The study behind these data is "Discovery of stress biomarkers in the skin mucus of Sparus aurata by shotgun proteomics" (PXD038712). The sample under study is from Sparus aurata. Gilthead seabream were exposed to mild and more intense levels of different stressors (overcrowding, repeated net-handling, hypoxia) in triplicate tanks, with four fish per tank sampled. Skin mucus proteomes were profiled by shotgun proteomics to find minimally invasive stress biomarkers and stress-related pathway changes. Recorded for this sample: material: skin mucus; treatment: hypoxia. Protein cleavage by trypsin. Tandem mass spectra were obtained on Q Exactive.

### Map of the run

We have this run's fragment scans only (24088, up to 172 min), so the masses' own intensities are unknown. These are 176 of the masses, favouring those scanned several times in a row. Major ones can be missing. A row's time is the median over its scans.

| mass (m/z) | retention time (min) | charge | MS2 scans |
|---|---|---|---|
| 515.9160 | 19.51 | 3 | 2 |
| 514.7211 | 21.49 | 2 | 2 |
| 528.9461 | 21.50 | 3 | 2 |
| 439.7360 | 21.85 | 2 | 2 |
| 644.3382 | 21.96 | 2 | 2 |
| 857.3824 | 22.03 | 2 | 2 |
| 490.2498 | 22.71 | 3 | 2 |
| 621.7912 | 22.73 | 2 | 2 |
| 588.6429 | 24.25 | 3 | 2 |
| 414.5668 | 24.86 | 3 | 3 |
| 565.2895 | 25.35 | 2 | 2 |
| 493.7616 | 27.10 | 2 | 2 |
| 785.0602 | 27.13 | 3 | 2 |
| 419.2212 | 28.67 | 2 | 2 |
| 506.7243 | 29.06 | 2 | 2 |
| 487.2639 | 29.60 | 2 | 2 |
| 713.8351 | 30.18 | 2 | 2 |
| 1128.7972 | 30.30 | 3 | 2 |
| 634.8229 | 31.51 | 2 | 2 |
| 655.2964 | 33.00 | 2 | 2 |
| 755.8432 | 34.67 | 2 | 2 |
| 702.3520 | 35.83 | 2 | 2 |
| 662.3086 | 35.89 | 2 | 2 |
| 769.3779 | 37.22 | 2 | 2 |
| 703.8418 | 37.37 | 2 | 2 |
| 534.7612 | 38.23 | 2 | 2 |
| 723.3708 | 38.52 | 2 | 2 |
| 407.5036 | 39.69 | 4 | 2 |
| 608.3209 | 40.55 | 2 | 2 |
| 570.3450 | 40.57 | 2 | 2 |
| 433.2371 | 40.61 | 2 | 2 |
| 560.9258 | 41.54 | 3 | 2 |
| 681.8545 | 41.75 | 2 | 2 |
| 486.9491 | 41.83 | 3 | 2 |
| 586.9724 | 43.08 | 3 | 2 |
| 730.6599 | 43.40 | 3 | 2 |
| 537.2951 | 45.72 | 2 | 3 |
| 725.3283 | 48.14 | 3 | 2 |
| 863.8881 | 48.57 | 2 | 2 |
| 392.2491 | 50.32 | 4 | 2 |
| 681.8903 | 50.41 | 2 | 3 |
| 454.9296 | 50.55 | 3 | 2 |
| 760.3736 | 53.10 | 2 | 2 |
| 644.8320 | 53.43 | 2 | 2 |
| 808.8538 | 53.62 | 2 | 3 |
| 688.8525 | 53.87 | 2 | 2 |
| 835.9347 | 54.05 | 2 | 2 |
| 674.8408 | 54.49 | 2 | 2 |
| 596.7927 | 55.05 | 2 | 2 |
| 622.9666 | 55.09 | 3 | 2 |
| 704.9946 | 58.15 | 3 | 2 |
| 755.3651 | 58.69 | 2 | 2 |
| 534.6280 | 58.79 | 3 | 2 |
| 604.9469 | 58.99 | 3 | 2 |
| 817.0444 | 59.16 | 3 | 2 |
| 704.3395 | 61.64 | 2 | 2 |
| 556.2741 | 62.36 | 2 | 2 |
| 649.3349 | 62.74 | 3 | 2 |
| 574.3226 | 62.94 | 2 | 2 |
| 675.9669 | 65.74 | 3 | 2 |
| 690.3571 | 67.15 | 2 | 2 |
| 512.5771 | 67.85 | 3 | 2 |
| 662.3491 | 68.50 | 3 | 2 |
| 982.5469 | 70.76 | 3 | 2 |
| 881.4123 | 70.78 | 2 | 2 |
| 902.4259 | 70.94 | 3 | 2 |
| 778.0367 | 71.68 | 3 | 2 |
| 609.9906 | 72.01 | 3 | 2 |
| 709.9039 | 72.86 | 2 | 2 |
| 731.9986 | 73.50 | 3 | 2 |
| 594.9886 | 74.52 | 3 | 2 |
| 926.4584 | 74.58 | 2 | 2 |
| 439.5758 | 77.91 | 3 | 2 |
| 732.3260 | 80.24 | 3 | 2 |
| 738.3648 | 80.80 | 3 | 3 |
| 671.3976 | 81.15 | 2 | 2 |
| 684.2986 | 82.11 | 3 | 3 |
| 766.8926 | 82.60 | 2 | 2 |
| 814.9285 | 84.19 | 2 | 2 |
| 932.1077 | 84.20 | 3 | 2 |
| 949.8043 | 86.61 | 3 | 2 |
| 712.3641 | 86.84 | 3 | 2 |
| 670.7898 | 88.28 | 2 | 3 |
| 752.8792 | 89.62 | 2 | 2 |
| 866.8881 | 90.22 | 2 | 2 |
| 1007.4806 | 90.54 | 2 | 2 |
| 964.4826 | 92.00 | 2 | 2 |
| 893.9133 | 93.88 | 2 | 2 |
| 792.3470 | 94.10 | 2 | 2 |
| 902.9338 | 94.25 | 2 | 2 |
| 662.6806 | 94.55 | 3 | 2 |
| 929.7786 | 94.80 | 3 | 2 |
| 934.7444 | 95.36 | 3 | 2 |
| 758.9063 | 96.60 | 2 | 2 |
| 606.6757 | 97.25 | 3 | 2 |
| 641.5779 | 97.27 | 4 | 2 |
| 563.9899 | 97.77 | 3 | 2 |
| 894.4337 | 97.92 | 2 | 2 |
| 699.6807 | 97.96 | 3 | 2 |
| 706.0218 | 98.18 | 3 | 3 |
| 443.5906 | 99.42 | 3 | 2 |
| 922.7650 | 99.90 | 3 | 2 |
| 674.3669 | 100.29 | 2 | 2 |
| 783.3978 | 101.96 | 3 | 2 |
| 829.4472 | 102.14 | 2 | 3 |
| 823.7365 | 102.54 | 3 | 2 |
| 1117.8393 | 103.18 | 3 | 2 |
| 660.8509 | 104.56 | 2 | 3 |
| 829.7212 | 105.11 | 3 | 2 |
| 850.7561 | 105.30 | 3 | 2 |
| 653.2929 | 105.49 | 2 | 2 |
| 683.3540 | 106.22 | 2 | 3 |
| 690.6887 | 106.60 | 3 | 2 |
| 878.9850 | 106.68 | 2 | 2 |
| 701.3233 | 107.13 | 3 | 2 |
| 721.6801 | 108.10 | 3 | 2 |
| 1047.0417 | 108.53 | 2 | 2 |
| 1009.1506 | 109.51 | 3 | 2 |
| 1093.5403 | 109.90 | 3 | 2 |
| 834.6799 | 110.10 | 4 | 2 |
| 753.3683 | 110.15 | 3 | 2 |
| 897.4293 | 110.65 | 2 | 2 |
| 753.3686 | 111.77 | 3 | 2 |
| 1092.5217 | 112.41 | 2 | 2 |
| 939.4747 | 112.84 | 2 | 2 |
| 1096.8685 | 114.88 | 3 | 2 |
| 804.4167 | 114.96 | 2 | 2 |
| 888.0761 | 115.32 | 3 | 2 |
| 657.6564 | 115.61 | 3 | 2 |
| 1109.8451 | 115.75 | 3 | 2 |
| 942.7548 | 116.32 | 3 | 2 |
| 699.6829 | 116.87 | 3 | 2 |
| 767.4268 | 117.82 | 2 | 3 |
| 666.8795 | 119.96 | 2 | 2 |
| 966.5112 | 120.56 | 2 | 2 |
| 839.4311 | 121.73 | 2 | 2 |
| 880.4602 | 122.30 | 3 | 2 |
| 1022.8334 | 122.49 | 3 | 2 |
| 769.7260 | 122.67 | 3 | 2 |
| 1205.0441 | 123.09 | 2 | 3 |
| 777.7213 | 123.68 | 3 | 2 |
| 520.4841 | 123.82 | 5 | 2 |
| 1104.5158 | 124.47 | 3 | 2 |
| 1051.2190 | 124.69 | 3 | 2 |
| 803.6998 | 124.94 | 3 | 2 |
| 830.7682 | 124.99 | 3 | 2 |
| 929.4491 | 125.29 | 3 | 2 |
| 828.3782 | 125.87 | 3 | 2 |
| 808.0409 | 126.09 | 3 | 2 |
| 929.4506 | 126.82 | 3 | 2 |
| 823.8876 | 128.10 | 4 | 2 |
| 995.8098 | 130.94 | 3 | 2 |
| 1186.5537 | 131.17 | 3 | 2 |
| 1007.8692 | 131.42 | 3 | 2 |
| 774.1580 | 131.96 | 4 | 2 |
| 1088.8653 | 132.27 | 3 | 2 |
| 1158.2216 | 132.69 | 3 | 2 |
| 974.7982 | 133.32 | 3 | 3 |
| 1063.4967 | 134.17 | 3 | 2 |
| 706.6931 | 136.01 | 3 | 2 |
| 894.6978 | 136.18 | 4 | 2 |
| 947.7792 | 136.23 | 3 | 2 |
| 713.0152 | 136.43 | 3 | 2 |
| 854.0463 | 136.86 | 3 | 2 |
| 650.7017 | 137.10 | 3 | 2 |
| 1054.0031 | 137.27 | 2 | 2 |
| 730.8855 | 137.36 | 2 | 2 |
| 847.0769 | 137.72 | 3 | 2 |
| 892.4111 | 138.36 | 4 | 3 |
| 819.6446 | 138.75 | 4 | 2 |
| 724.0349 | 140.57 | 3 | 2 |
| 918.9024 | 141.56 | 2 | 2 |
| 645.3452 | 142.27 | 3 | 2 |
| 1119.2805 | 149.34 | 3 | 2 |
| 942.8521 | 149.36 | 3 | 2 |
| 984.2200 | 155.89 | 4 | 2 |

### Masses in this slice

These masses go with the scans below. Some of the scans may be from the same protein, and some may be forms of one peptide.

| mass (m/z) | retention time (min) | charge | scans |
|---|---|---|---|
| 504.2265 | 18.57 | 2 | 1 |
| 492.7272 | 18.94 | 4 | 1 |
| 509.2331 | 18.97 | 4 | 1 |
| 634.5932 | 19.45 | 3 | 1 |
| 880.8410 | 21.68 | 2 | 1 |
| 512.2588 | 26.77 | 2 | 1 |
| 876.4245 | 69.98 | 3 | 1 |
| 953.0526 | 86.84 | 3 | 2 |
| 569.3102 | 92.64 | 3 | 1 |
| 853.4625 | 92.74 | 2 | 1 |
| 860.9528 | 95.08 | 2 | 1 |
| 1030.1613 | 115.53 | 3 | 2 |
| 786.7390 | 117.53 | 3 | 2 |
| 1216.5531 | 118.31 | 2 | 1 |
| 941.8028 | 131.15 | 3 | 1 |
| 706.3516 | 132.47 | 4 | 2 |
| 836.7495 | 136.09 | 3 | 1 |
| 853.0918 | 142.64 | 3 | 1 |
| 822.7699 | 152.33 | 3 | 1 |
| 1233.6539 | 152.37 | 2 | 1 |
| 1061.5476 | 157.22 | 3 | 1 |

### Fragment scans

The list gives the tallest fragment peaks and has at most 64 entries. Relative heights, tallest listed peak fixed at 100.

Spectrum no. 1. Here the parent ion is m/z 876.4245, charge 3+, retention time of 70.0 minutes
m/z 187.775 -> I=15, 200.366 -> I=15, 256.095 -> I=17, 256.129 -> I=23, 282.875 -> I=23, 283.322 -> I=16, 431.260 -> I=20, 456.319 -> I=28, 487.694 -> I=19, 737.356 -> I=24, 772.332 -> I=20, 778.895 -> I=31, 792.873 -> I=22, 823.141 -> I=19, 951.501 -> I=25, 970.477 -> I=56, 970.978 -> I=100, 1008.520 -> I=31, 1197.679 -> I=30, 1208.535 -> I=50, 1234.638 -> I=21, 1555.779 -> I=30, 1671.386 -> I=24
Identified fragments:
| m/z | ion |
|---|---|
| 431.260 | y4 |
| 970.477 | y19^2 |
| 970.978 | y19^2 isotope |
| 1234.638 | y12 |
| 1555.779 | y15 |
Interpretation: GTTNNSLPGTEPHSFDTAQGALGQVK
Estimated confidence: uncertain, 60%

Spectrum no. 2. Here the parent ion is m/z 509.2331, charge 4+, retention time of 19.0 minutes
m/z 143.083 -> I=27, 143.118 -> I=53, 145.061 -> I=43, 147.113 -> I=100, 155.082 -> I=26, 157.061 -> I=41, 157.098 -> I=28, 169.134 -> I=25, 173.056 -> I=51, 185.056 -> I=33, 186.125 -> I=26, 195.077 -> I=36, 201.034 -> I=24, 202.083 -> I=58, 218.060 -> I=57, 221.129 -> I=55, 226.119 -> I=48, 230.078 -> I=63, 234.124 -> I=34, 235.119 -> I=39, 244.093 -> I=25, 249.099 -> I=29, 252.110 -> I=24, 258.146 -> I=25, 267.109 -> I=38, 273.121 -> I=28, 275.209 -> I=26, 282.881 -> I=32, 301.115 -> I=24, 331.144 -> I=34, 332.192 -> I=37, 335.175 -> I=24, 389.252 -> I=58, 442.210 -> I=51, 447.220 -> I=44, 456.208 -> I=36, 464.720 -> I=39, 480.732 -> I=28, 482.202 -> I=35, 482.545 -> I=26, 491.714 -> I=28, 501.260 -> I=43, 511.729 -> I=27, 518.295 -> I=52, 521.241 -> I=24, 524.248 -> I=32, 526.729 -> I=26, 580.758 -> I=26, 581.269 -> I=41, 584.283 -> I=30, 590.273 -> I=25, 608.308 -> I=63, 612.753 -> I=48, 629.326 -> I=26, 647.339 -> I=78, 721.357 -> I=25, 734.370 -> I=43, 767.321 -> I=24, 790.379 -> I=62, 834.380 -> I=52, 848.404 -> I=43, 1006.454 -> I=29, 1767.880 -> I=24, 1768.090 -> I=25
Identified fragments:
| m/z | ion |
|---|---|
| 147.113 | y1 |
| 218.060 | b2 |
| 275.209 | y2 |
| 331.144 | b3 |
| 389.252 | y3 |
| 456.208 | b8^2 |
| 482.202 | internal TEHN |
| 518.295 | y4 |
| 629.326 | y5-H2O |
| 647.339 | y5 |
| 734.370 | y6 |
Interpretation: C[+57.0215]GLTEHNVQM[+15.9949]NSEENKK
Estimated confidence: secure, 99%

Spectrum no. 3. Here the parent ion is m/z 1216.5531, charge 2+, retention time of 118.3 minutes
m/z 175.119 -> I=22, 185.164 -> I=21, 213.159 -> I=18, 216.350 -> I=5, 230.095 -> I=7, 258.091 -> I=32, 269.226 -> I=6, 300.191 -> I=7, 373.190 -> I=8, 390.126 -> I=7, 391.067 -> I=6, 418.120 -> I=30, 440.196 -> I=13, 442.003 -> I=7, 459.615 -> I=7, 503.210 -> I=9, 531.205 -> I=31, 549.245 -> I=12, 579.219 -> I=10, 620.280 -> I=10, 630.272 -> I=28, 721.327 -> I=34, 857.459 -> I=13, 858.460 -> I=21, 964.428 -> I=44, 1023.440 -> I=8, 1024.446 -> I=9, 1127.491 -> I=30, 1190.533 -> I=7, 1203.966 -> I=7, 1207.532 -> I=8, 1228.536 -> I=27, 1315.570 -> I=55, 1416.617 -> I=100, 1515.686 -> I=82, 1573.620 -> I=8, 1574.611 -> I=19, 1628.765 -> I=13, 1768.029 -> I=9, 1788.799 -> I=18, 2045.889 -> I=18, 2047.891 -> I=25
Identified fragments:
| m/z | ion |
|---|---|
| 175.119 | y1 |
| 185.164 | a2 |
| 213.159 | b2 |
| 230.095 | internal PC[+57.0215]-CO |
| 258.091 | internal PC[+57.0215] |
| 300.191 | b3 |
| 373.190 | internal C[+57.0215]IV |
| 418.120 | internal PC[+57.0215]C[+57.0215] |
| 531.205 | internal PC[+57.0215]C[+57.0215]I |
| 549.245 | y4 |
| 620.280 | y5 |
| 630.272 | internal PC[+57.0215]C[+57.0215]IV |
| 721.327 | y6 |
| 964.428 | y8 |
| 1023.440 | y17^2 |
| 1127.491 | y9 |
| 1228.536 | y10 |
| 1315.570 | y11 |
| 1416.617 | y12 |
| 1515.686 | y13 |
| 1628.765 | y14 |
| 1788.799 | y15 |
| 2045.889 | y17 |
Interpretation: LVSSPC[+57.0215]C[+57.0215]IVTSTYGWTANMER
Estimated confidence: secure, 99%

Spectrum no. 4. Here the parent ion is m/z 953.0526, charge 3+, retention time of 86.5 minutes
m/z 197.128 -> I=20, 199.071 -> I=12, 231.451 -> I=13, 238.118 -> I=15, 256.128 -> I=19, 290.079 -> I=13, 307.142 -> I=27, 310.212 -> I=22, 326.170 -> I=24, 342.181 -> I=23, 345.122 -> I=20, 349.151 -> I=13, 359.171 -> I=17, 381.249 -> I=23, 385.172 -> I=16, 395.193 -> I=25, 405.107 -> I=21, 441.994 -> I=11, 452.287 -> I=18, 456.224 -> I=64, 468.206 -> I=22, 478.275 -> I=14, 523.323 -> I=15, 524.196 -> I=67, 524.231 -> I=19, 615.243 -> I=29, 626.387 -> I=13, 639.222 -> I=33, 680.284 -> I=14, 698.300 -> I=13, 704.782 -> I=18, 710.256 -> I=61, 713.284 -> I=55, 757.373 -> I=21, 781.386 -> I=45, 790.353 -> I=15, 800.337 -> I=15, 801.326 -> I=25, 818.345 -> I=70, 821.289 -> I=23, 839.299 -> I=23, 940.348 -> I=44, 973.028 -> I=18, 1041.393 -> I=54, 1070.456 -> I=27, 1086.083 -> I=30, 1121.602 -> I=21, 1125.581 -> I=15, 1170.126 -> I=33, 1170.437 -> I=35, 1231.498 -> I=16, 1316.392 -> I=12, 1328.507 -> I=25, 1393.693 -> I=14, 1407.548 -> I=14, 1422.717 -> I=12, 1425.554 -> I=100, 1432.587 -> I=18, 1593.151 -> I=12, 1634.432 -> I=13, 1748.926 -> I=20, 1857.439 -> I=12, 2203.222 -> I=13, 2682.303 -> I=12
Identified fragments: no ion series assigned
Interpretation: unknown

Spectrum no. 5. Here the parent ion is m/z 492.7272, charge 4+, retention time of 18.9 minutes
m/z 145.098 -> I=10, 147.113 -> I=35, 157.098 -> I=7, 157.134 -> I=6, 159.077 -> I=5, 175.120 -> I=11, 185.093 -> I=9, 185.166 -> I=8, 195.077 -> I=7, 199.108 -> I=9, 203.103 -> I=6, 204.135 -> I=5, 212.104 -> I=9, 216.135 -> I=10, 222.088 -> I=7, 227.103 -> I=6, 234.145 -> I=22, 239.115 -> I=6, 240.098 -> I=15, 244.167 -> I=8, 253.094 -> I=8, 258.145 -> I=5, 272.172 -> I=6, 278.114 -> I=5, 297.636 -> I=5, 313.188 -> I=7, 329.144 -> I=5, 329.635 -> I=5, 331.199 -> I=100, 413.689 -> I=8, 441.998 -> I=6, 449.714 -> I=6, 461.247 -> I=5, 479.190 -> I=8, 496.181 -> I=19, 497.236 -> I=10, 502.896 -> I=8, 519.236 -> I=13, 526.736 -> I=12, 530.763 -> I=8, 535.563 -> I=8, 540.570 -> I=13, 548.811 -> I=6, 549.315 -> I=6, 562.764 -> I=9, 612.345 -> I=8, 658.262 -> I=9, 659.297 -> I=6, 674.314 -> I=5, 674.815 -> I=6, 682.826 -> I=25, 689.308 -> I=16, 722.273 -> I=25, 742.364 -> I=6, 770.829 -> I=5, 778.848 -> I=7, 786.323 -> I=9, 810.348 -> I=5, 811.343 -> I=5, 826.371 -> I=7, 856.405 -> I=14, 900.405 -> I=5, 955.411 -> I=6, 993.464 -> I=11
Identified fragments:
| m/z | ion |
|---|---|
| 147.113 | y1 |
| 157.098 | y3-H2O^2 |
| 185.093 | internal PS |
| 199.108 | internal PE-CO |
| 216.135 | y2-H2O |
| 227.103 | internal PE |
| 234.145 | y2 |
| 239.115 | b2-H2O |
| 240.098 | b2-NH3 |
| 253.094 | internal HD |
| 313.188 | y3-H2O |
| 329.144 | b5-H2O^2 |
| 329.635 | b5-NH3^2 |
| 331.199 | y3 |
| 413.689 | y7^2 |
| 449.714 | b7-H2O^2 |
| 479.190 | internal PEHD |
| 496.181 | internal HDQD |
| 526.736 | y9^2 |
| 562.764 | b9-H2O^2 |
| 658.262 | b5-NH3 |
| 689.308 | y6 |
| 722.273 | internal PEHDQD |
| 786.323 | b6-NH3 |
| 810.348 | b13-H2O^2 |
| 826.371 | y7 |
| 955.411 | y8 |
Interpretation: QQM[+15.9949]DRQLPEHDQDPSK
Estimated confidence: secure, 99%

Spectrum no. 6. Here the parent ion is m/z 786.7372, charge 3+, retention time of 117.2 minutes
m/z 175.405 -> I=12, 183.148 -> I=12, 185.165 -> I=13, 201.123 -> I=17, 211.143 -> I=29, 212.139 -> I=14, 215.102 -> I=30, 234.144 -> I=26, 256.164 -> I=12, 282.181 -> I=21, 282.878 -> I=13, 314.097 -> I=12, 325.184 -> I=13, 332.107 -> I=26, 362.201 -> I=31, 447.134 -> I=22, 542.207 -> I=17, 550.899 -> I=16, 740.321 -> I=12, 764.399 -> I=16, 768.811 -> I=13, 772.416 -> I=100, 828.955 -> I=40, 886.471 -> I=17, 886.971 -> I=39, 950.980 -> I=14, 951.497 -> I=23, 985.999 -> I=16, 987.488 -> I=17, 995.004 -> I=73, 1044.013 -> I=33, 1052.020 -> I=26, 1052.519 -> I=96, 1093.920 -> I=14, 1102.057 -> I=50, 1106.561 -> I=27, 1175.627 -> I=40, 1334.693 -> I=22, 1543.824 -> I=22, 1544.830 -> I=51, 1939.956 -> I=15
Identified fragments:
| m/z | ion |
|---|---|
| 234.144 | y2 |
| 256.164 | b3 |
| 314.097 | internal DSE-H2O |
| 325.184 | internal PLN |
| 332.107 | internal DSE |
| 362.201 | y3 |
| 447.134 | internal DSED |
| 772.416 | y13^2 |
| 828.955 | y14^2 |
| 886.471 | y15^2 |
| 950.980 | y16^2 |
| 985.999 | y17-NH3^2 |
| 1052.020 | y18^2 |
| 1106.561 | y9 |
| 1543.824 | y13 |
Interpretation: GVVDSEDLPLNISREMLQQSK
Estimated confidence: probable, 90%

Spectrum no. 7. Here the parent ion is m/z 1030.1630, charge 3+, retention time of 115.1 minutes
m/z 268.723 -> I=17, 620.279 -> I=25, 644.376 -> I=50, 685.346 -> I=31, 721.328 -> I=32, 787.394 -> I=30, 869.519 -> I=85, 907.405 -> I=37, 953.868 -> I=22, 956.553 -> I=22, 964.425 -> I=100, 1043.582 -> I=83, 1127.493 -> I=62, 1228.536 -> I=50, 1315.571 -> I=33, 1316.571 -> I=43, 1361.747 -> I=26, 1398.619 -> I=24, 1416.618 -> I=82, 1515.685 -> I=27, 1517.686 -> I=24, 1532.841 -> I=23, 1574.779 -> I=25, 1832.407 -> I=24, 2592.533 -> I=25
Against scan 3, the neutral mass is about 656.38 Da heavier. Recurring here: that scan's y5, y6, y8, y9, y10, y11, y12 and y13. Moved by the same mass: scan 3's b2 to 869.519 (b8 here), b3 to 956.553 (b9 here).
Identified fragments:
| m/z | ion |
|---|---|
| 620.279 | y5 |
| 721.328 | y6 |
| 787.394 | b14^2 |
| 869.519 | b8 |
| 907.405 | y7 |
| 956.553 | b9 |
| 964.425 | y8 |
| 1043.582 | b10 |
| 1127.493 | y9 |
| 1228.536 | y10 |
| 1315.571 | y11 |
| 1316.571 | y11 isotope |
| 1398.619 | y12-H2O |
| 1416.618 | y12 |
| 1515.685 | y13 |
Interpretation: VTVSNRLVSSPC[+57.0215]C[+57.0215]IVTSTYGWTANMER
Estimated confidence: probable, 90%

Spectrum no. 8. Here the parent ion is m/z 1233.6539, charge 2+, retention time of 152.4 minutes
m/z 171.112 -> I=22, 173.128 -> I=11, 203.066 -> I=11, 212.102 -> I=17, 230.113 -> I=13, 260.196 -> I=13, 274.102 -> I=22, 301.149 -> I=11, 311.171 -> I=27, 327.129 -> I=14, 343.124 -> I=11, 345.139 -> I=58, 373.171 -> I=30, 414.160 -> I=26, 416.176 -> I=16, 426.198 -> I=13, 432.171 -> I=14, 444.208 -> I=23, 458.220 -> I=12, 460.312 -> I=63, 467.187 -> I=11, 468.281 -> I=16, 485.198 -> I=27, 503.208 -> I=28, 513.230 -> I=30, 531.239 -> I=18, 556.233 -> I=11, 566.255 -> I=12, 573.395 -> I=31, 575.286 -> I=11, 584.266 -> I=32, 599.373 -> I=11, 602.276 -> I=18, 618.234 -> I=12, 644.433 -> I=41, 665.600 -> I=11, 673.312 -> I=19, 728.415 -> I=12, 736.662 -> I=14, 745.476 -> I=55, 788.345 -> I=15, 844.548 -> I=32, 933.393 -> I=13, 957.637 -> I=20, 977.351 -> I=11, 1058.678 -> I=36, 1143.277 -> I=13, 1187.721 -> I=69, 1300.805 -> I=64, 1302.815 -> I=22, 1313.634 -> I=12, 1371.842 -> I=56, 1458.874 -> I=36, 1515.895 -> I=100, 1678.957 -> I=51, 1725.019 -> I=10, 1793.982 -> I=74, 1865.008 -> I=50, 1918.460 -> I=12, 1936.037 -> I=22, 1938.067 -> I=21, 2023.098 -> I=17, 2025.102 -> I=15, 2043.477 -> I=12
Identified fragments:
| m/z | ion |
|---|---|
| 171.112 | b2 |
| 203.066 | internal SD |
| 212.102 | internal ASA-H2O |
| 230.113 | internal ASA |
| 260.196 | y2 |
| 274.102 | internal SDA |
| 301.149 | internal ASAA |
| 345.139 | internal DASA |
| 373.171 | b4 |
| 426.198 | b5-H2O |
| 444.208 | b5 |
| 460.312 | y4 |
| 513.230 | b6-H2O |
| 531.239 | b6 |
| 573.395 | y5 |
| 584.266 | b7-H2O |
| 602.276 | b7 |
| 644.433 | y6 |
| 673.312 | b8 |
| 745.476 | y7 |
| 788.345 | b9 |
| 844.548 | y8 |
| 933.393 | b10-H2O |
| 957.637 | y9 |
| 1058.678 | y10 |
| 1187.721 | y11 |
| 1300.805 | y12 |
| 1371.842 | y13 |
| 1458.874 | y14 |
| 1515.895 | y15 |
| 1678.957 | y16 |
| 1793.982 | y17 |
| 1865.008 | y18 |
| 2023.098 | y20 |
Interpretation: AVSDASAADYGSAIETLVTAISLIK
Estimated confidence: secure, 99%

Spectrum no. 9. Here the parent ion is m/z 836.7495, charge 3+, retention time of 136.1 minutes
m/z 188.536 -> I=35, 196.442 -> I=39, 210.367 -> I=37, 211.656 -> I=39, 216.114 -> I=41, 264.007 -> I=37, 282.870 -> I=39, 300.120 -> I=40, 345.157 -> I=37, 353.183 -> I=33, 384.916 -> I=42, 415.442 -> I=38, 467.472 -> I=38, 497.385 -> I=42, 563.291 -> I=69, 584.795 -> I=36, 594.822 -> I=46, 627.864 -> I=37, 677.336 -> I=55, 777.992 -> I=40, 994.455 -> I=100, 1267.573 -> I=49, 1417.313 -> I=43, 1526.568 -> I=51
Identified fragments:
| m/z | ion |
|---|---|
| 345.157 | internal AC[+57.0215]L |
| 563.291 | y4 |
| 677.336 | y5 |
| 994.455 | y8 |
| 1267.573 | y10 |
Interpretation: LFQQLMPLAQAC[+57.0215]LTSENPYQR
Estimated confidence: uncertain, 60%

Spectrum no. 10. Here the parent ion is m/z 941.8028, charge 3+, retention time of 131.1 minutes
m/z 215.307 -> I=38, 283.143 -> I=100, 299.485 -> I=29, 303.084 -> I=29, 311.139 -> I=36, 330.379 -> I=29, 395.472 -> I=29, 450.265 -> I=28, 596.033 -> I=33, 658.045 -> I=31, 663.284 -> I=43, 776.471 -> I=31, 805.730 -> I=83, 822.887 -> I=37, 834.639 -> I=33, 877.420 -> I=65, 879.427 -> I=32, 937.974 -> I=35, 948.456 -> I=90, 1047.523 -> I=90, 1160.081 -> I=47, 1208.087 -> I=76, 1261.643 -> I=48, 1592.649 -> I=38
Identified fragments:
| m/z | ion |
|---|---|
| 663.284 | y6 |
| 822.887 | b15-H2O^2 |
| 877.420 | y8 |
| 879.427 | b16-H2O^2 |
| 937.974 | b17^2 |
| 948.456 | y9 |
| 1047.523 | y10 |
Interpretation: KPGMTRDDLFNTNATIVATLADAC[+57.0215]AR with an M+1 precursor
Estimated confidence: uncertain, 60%

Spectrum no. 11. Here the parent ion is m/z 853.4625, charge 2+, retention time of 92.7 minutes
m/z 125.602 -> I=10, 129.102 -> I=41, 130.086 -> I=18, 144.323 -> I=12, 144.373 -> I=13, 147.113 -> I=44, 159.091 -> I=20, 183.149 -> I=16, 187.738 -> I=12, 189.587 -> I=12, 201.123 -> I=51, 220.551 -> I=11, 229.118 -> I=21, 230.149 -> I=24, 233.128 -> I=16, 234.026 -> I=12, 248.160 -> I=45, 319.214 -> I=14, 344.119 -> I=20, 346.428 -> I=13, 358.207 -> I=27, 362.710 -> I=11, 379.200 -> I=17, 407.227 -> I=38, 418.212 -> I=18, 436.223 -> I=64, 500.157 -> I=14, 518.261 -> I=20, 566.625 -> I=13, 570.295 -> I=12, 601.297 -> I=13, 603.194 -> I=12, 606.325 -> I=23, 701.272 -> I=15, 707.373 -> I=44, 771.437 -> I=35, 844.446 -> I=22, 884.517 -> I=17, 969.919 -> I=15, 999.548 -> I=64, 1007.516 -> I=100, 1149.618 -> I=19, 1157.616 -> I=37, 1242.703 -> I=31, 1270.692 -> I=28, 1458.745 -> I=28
Identified fragments:
| m/z | ion |
|---|---|
| 129.102 | y1-H2O |
| 130.086 | y1-NH3 |
| 147.113 | y1 |
| 201.123 | internal ID-CO |
| 229.118 | internal ID |
| 230.149 | y2-H2O |
| 248.160 | y2 |
| 379.200 | y3 |
| 418.212 | y4-H2O |
| 436.223 | y4 |
| 606.325 | y6 |
| 707.373 | y7 |
| 771.437 | b7 |
| 844.446 | prec-H2O^2 |
| 884.517 | b8 |
| 999.548 | b9 |
| 1149.618 | y11 |
| 1157.616 | b11 |
| 1242.703 | a12 |
| 1270.692 | b12 |
| 1458.745 | b14 |
Interpretation: ADRTLTLIDTGIGMTK
Estimated confidence: secure, 99%

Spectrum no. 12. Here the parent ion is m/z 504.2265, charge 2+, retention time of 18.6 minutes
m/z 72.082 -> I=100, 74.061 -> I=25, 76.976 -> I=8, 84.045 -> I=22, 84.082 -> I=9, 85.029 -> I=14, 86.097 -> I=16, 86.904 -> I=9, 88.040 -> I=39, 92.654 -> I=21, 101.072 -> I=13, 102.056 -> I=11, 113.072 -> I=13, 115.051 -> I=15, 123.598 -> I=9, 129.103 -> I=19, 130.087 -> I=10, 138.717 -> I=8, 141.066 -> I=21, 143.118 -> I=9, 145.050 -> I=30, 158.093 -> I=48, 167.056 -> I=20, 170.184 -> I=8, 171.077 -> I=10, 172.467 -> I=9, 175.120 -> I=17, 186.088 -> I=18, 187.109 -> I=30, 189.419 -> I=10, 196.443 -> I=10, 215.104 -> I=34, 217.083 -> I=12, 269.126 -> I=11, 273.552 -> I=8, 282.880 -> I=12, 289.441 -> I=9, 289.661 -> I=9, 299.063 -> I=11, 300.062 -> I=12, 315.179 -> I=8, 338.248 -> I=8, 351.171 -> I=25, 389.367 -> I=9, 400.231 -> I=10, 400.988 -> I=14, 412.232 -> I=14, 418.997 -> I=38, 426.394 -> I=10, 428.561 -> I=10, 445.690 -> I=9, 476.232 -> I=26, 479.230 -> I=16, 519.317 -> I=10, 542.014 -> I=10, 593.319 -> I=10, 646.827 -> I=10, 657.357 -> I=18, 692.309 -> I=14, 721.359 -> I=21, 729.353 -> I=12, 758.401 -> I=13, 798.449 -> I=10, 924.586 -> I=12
Identified fragments:
| m/z | ion |
|---|---|
| 72.082 | imm. V |
| 74.061 | imm. T |
| 84.045 | imm. E-H2O |
| 88.040 | imm. D |
| 102.056 | imm. E |
| 158.093 | y1-NH3 |
| 175.120 | y1 |
| 187.109 | a2 |
| 215.104 | b2 |
| 315.179 | y3-CH4SO |
| 412.232 | y4-CH4SO |
| 445.690 | y8-H2O^2 |
| 476.232 | y4 |
| 692.309 | y6 |
| 729.353 | y7-CH4SO |
Interpretation: VDTSEPM[+15.9949]GR
Estimated confidence: probable, 95%

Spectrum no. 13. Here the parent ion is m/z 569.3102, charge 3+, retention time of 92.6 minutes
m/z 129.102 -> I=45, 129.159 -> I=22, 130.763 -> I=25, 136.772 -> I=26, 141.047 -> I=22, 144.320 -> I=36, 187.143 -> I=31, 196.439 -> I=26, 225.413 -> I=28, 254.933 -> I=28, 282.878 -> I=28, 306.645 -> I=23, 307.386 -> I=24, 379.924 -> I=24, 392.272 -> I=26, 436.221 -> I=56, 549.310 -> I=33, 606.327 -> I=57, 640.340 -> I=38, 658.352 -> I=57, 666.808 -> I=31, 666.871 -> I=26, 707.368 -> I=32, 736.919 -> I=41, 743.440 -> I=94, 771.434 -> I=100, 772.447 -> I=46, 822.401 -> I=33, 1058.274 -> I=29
Same neutral mass as scan 11, in a different charge state and at about the same time. Recurring here: scan 11's b7, y4, y6 and y7.
Identified fragments:
| m/z | ion |
|---|---|
| 129.102 | y1-H2O |
| 436.221 | y4 |
| 549.310 | y5 |
| 606.327 | y6 |
| 640.340 | b6-H2O |
| 658.352 | b6 |
| 707.368 | y7 |
| 743.440 | a7 |
| 771.434 | b7 |
| 822.401 | y8 |
Interpretation: ADRTLTLIDTGIGMTK
Estimated confidence: probable, 90%

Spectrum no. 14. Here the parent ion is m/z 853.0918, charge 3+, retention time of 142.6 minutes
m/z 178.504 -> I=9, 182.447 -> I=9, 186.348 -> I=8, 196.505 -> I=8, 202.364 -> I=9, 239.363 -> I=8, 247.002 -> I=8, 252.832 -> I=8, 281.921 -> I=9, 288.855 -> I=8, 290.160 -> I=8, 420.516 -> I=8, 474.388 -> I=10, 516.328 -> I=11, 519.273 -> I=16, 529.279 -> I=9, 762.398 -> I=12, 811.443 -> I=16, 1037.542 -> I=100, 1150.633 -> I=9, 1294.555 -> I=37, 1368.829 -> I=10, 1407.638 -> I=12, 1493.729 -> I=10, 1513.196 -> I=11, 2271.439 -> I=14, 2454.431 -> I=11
Identified fragments:
| m/z | ion |
|---|---|
| 516.328 | b4 |
| 519.273 | y8^2 |
| 762.398 | b6 |
| 811.443 | y6 |
| 1037.542 | y8 |
| 1150.633 | y9 |
| 1294.555 | b10 |
| 1407.638 | b11 |
Interpretation: RVFIMDNC[+57.0215]EELIPEYLNFVR
Estimated confidence: probable, 90%

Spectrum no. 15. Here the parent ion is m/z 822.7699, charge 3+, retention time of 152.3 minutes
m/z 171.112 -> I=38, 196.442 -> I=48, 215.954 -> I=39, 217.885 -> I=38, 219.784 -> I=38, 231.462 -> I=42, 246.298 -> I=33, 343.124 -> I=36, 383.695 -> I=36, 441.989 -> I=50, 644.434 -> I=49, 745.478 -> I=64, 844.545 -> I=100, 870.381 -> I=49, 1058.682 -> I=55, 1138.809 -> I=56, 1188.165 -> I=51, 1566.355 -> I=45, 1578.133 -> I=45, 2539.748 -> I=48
The same neutral mass as scan 8, in a different charge state and at about the same time. Shared peaks include that scan's b2, y6, y7, y8 and y10.
Identified fragments:
| m/z | ion |
|---|---|
| 171.112 | b2 |
| 644.434 | y6 |
| 745.478 | y7 |
| 844.545 | y8 |
| 1058.682 | y10 |
Interpretation: AVSDASAADYGSAIETLVTAISLIK
Estimated confidence: uncertain, 60%

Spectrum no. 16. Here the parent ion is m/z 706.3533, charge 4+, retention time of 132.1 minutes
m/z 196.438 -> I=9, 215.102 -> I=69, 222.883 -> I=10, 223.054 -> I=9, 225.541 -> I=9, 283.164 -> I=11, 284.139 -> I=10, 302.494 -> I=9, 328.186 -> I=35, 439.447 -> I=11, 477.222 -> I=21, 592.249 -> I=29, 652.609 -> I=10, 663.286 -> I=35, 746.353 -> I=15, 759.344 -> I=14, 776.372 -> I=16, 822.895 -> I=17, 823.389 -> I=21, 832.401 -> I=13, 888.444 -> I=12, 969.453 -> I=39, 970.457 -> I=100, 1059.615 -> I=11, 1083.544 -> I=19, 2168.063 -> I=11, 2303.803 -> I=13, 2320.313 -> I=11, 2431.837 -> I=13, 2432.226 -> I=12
Identified fragments:
| m/z | ion |
|---|---|
| 477.222 | y4 |
| 592.249 | y5 |
| 663.286 | y6 |
| 759.344 | y7-NH3 |
| 776.372 | y7 |
| 822.895 | b15-H2O^2 |
| 823.389 | b15-NH3^2 |
| 888.444 | b16^2 |
Interpretation: KPGMTRDDLFNTNATIVATLADAC[+57.0215]AR
Estimated confidence: uncertain, 60%

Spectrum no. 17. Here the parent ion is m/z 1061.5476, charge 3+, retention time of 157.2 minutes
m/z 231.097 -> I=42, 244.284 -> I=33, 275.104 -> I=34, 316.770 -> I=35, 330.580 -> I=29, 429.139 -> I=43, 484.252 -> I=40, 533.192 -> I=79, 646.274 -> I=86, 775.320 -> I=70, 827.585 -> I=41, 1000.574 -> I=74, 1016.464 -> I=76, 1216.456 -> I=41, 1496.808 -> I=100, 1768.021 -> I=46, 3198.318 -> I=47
Identified fragments:
| m/z | ion |
|---|---|
| 231.097 | internal TE |
| 275.104 | b2 |
| 533.192 | b4 |
| 646.274 | b5 |
| 775.320 | b6 |
| 1000.574 | y9 |
| 1016.464 | b8 |
| 1496.808 | y14 |
Interpretation: [+42.0106]-MTEELEQILSQLTQPDNAVIQQATAQLK
Estimated confidence: probable, 90%

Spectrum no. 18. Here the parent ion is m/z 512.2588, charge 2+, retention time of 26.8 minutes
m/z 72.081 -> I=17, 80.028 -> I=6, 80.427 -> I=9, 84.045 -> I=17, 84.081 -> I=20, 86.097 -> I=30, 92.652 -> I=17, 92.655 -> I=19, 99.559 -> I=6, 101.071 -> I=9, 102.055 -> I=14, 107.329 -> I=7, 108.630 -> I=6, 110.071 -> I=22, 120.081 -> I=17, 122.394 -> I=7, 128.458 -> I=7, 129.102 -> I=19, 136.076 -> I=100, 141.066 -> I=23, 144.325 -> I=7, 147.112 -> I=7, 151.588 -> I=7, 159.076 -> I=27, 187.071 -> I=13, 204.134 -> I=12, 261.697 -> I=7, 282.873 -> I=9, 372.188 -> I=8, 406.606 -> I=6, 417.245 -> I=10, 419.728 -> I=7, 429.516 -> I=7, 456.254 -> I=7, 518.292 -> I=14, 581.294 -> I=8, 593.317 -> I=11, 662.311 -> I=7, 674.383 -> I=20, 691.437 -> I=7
Identified fragments:
| m/z | ion |
|---|---|
| 72.081 | imm. V |
| 84.045 | imm. E-H2O |
| 84.081 | imm. K-NH3 |
| 102.055 | imm. E |
| 129.102 | y1-H2O |
| 136.076 | imm. Y |
| 147.112 | y1 |
| 159.076 | a2 |
| 187.071 | b2 |
| 204.134 | y2 |
| 372.188 | internal GVTN |
| 417.245 | y4 |
| 518.292 | y5 |
| 674.383 | y7 |
Interpretation: GEYGVTNVGK
Estimated confidence: secure, 99%

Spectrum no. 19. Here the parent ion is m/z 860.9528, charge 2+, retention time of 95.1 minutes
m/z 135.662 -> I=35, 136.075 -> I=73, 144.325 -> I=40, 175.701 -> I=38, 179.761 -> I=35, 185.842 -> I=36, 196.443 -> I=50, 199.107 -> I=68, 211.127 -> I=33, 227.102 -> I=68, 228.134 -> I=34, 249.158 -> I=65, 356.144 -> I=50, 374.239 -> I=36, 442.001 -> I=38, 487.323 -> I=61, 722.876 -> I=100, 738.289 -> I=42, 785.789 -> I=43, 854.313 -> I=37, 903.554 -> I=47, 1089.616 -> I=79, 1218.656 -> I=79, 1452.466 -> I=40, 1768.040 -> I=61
Identified fragments:
| m/z | ion |
|---|---|
| 136.075 | imm. Y |
| 199.107 | internal PE-CO |
| 227.102 | internal PE |
| 228.134 | internal LN |
| 249.158 | a2 |
| 356.144 | internal PEE |
| 374.239 | y3 |
| 487.323 | y4 |
| 722.876 | y13^2 |
| 903.554 | y8 |
| 1089.616 | y10 |
| 1218.656 | y11 |
Interpretation: LYPEEGETTTILNIK
Estimated confidence: probable, 90%

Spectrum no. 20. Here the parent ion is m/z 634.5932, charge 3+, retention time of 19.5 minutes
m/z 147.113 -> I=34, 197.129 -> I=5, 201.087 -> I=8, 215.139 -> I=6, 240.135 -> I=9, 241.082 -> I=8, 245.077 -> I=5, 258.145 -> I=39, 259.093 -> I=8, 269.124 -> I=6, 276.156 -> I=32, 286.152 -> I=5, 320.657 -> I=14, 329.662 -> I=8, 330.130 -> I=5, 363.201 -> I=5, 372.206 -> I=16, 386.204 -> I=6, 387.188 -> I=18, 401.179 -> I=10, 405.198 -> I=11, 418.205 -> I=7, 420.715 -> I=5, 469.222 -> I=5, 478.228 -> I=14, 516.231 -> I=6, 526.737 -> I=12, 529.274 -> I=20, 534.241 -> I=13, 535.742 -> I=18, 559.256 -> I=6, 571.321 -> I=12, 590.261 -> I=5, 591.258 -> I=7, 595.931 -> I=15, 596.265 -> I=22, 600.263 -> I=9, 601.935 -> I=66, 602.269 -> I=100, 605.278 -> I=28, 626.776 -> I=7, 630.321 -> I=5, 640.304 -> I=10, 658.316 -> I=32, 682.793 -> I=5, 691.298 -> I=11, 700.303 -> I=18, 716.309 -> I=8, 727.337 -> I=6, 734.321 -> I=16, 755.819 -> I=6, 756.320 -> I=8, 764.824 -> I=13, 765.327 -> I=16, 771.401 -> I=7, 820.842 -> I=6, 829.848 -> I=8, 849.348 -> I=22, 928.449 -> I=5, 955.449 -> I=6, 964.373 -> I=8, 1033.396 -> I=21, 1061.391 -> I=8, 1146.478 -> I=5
Identified fragments:
| m/z | ion |
|---|---|
| 147.113 | y1 |
| 201.087 | internal EA |
| 241.082 | internal EE-H2O |
| 245.077 | internal DE |
| 258.145 | y2-H2O |
| 259.093 | internal EE |
| 269.124 | b2-NH3 |
| 276.156 | y2 |
| 286.152 | b2 |
| 320.657 | b5-H2O^2 |
| 329.662 | b5^2 |
| 330.130 | internal EAE |
| 386.204 | b6^2 |
| 387.188 | y3-H2O |
| 401.179 | b3 |
| 405.198 | y3 |
| 420.715 | b7-H3PO4^2 |
| 478.228 | b8-H3PO4^2 |
| 516.231 | y4-H2O |
| 529.274 | b4 |
| 534.241 | y4 |
| 535.742 | b9-H3PO4^2 |
| 600.263 | b10-H3PO4^2 |
| 601.935 | prec-H3PO4^3 |
| 602.269 | prec-H3PO4^3 isotope |
| 605.278 | y5 |
| 630.321 | a5 |
| 640.304 | b5-H2O |
| 658.316 | b5 |
| 700.303 | b12-H3PO4^2 |
| 716.309 | y6-H2O |
| 734.321 | y6 |
| 764.824 | b13-H3PO4^2 |
| 765.327 | b13-H3PO4^2 isotope |
| 771.401 | b6 |
| 849.348 | y7 |
| 955.449 | b8-H3PO4 |
| 964.373 | y8 |
| 1033.396 | y9-H3PO4 |
| 1146.478 | y10-H3PO4 |
Interpretation: ERDKEIS[+79.9663]DDEAEEEK
Estimated confidence: secure, 99%

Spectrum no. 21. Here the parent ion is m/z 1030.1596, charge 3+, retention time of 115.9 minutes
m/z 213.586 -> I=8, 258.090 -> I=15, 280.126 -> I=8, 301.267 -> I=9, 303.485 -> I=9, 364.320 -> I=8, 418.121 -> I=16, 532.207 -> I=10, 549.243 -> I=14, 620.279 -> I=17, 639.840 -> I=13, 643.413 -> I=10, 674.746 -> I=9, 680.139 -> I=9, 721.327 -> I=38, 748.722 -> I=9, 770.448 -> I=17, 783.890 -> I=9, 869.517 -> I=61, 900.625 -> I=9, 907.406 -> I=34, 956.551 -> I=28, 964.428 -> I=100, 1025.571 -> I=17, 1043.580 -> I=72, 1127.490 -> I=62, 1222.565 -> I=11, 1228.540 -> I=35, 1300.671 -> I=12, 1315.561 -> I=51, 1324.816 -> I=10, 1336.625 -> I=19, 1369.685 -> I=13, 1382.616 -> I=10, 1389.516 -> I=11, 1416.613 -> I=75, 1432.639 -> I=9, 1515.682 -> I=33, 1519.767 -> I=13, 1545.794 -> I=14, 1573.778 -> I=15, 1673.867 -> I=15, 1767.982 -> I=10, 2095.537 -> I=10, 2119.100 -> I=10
Same precursor as scan 7. Shared peaks include scan 7's y6, y7, y8, y9, y10, y11, y12 and y13.
Identified fragments:
| m/z | ion |
|---|---|
| 258.090 | internal PC[+57.0215] |
| 418.121 | internal PC[+57.0215]C[+57.0215] |
| 549.243 | y4 |
| 620.279 | y5 |
| 721.327 | y6 |
| 770.448 | b7 |
| 869.517 | b8 |
| 907.406 | y7 |
| 956.551 | b9 |
| 964.428 | y8 |
| 1025.571 | b10-H2O |
| 1043.580 | b10 |
| 1127.490 | y9 |
| 1228.540 | y10 |
| 1300.671 | b12 |
| 1315.561 | y11 |
| 1416.613 | y12 |
| 1515.682 | y13 |
| 1573.778 | b14 |
Interpretation: VTVSNRLVSSPC[+57.0215]C[+57.0215]IVTSTYGWTANMER
Estimated confidence: secure, 99%

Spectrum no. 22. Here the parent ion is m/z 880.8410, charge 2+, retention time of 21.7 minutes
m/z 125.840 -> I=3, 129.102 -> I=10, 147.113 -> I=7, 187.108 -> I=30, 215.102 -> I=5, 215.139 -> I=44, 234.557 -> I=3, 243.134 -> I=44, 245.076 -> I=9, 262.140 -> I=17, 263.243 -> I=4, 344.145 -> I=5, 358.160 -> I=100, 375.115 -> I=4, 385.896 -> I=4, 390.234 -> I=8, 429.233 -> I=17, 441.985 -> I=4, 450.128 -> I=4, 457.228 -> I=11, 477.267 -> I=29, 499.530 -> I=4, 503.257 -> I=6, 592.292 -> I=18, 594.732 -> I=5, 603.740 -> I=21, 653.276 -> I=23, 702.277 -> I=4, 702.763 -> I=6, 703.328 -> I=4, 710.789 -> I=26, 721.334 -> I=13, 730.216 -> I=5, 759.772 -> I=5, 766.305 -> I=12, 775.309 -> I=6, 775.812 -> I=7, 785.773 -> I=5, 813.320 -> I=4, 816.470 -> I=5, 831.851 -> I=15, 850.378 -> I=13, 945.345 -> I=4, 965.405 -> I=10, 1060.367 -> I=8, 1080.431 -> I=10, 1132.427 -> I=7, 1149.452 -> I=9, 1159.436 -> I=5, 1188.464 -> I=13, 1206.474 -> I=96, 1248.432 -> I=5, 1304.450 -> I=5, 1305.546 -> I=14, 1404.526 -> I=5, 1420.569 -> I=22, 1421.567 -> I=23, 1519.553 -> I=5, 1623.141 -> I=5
Identified fragments:
| m/z | ion |
|---|---|
| 129.102 | y1-H2O |
| 147.113 | y1 |
| 187.108 | internal DV-CO |
| 215.102 | internal DV |
| 215.139 | a2 |
| 243.134 | b2 |
| 245.076 | internal ED |
| 262.140 | y2 |
| 344.145 | internal EDV |
| 358.160 | b3 |
| 390.234 | y3 |
| 429.233 | a4 |
| 457.228 | b4 |
| 477.267 | y4 |
| 592.292 | y5 |
| 603.740 | y11-H3PO4^2 |
| 653.276 | y12-H3PO4^2 |
| 703.328 | y6-H2O |
| 710.789 | y13-H3PO4^2 |
| 721.334 | y6 |
| 759.772 | y13^2 |
| 775.309 | y14-H3PO4^2 |
| 775.812 | y14-H3PO4^2 isotope |
| 813.320 | b8-H3PO4 |
| 831.851 | prec-H3PO4^2 |
| 850.378 | y7 |
| 965.405 | y8 |
| 1080.431 | y9 |
| 1149.452 | y10-H3PO4 |
| 1206.474 | y11-H3PO4 |
| 1304.450 | y11 |
| 1305.546 | y12-H3PO4 |
| 1420.569 | y13-H3PO4 |
| 1421.567 | y13-H3PO4 isotope |
Interpretation: IEDVGS[+79.9663]DDEEDSKDK
Estimated confidence: secure, 99%

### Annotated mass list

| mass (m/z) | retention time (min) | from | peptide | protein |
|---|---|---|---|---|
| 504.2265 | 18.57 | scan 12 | VDTSEPM[+15.9949]GR | a variant or close relative of HSP90AB1 |
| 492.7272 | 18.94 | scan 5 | QQM[+15.9949]DRQLPEHDQDPSK | TES |
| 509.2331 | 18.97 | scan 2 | C[+57.0215]GLTEHNVQM[+15.9949]NSEENKK | TES |
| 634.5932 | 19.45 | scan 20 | ERDKEIS[+79.9663]DDEAEEEK | HSP90AB1 |
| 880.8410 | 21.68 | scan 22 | IEDVGS[+79.9663]DDEEDSKDK | HSP90AB1 |
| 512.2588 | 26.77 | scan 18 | GEYGVTNVGK | apobb.1 |
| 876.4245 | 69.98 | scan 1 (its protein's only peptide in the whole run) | GTTNNSLPGTEPHSFDTAQGALGQVK (uncertain) | DGCR8, if the peptide is right (rests on one peptide) |
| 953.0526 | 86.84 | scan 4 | unlabelled | - |
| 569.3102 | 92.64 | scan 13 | ADRTLTLIDTGIGMTK | HSP90AB1 |
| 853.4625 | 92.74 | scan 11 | ADRTLTLIDTGIGMTK | HSP90AB1 |
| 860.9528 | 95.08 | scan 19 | LYPEEGETTTILNIK | apobb.1 |
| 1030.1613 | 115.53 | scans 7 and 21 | VTVSNRLVSSPC[+57.0215]C[+57.0215]IVTSTYGWTANMER | HSP90AB1 |
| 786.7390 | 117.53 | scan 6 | GVVDSEDLPLNISREMLQQSK | HSP90AB1 |
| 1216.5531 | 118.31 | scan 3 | LVSSPC[+57.0215]C[+57.0215]IVTSTYGWTANMER | HSP90AB1 |
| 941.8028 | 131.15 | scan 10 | KPGMTRDDLFNTNATIVATLADAC[+57.0215]AR with an M+1 precursor (uncertain) | MDH2, if the peptide is right |
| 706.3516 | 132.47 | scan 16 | KPGMTRDDLFNTNATIVATLADAC[+57.0215]AR (uncertain) | MDH2, if the peptide is right |
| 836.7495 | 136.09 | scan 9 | LFQQLMPLAQAC[+57.0215]LTSENPYQR (uncertain) | IPO4, if the peptide is right |
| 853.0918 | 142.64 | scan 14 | RVFIMDNC[+57.0215]EELIPEYLNFVR | HSP90AB1 |
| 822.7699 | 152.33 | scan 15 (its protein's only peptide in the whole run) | AVSDASAADYGSAIETLVTAISLIK (uncertain) | CPSF6, if the peptide is right (rests on one peptide) |
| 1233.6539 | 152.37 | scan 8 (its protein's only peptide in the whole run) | AVSDASAADYGSAIETLVTAISLIK | CPSF6 (rests on one peptide) |
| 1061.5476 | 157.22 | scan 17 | [+42.0106]-MTEELEQILSQLTQPDNAVIQQATAQLK | IPO4 |

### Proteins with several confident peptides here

- Scans 2 and 5: 2 peptides of Testin (TES, A0A671V1X9). These scans cover residues 46-62 and 224-239 of its 687 residues.
- Scans 3, 6, 7, 11, 12, 13, 14, 20, 21 and 22: 8 peptides of Heat shock protein 90, alpha (cytosolic), class B member 1 (HSP90AB1, A0A671UEE4) or of its close relatives.
- Scans 18 and 19: 2 peptides of Vitellogenin domain-containing protein (apobb.1, A0A671W5I3). These scans cover residues 119-133 and 247-256 of its 3765 residues.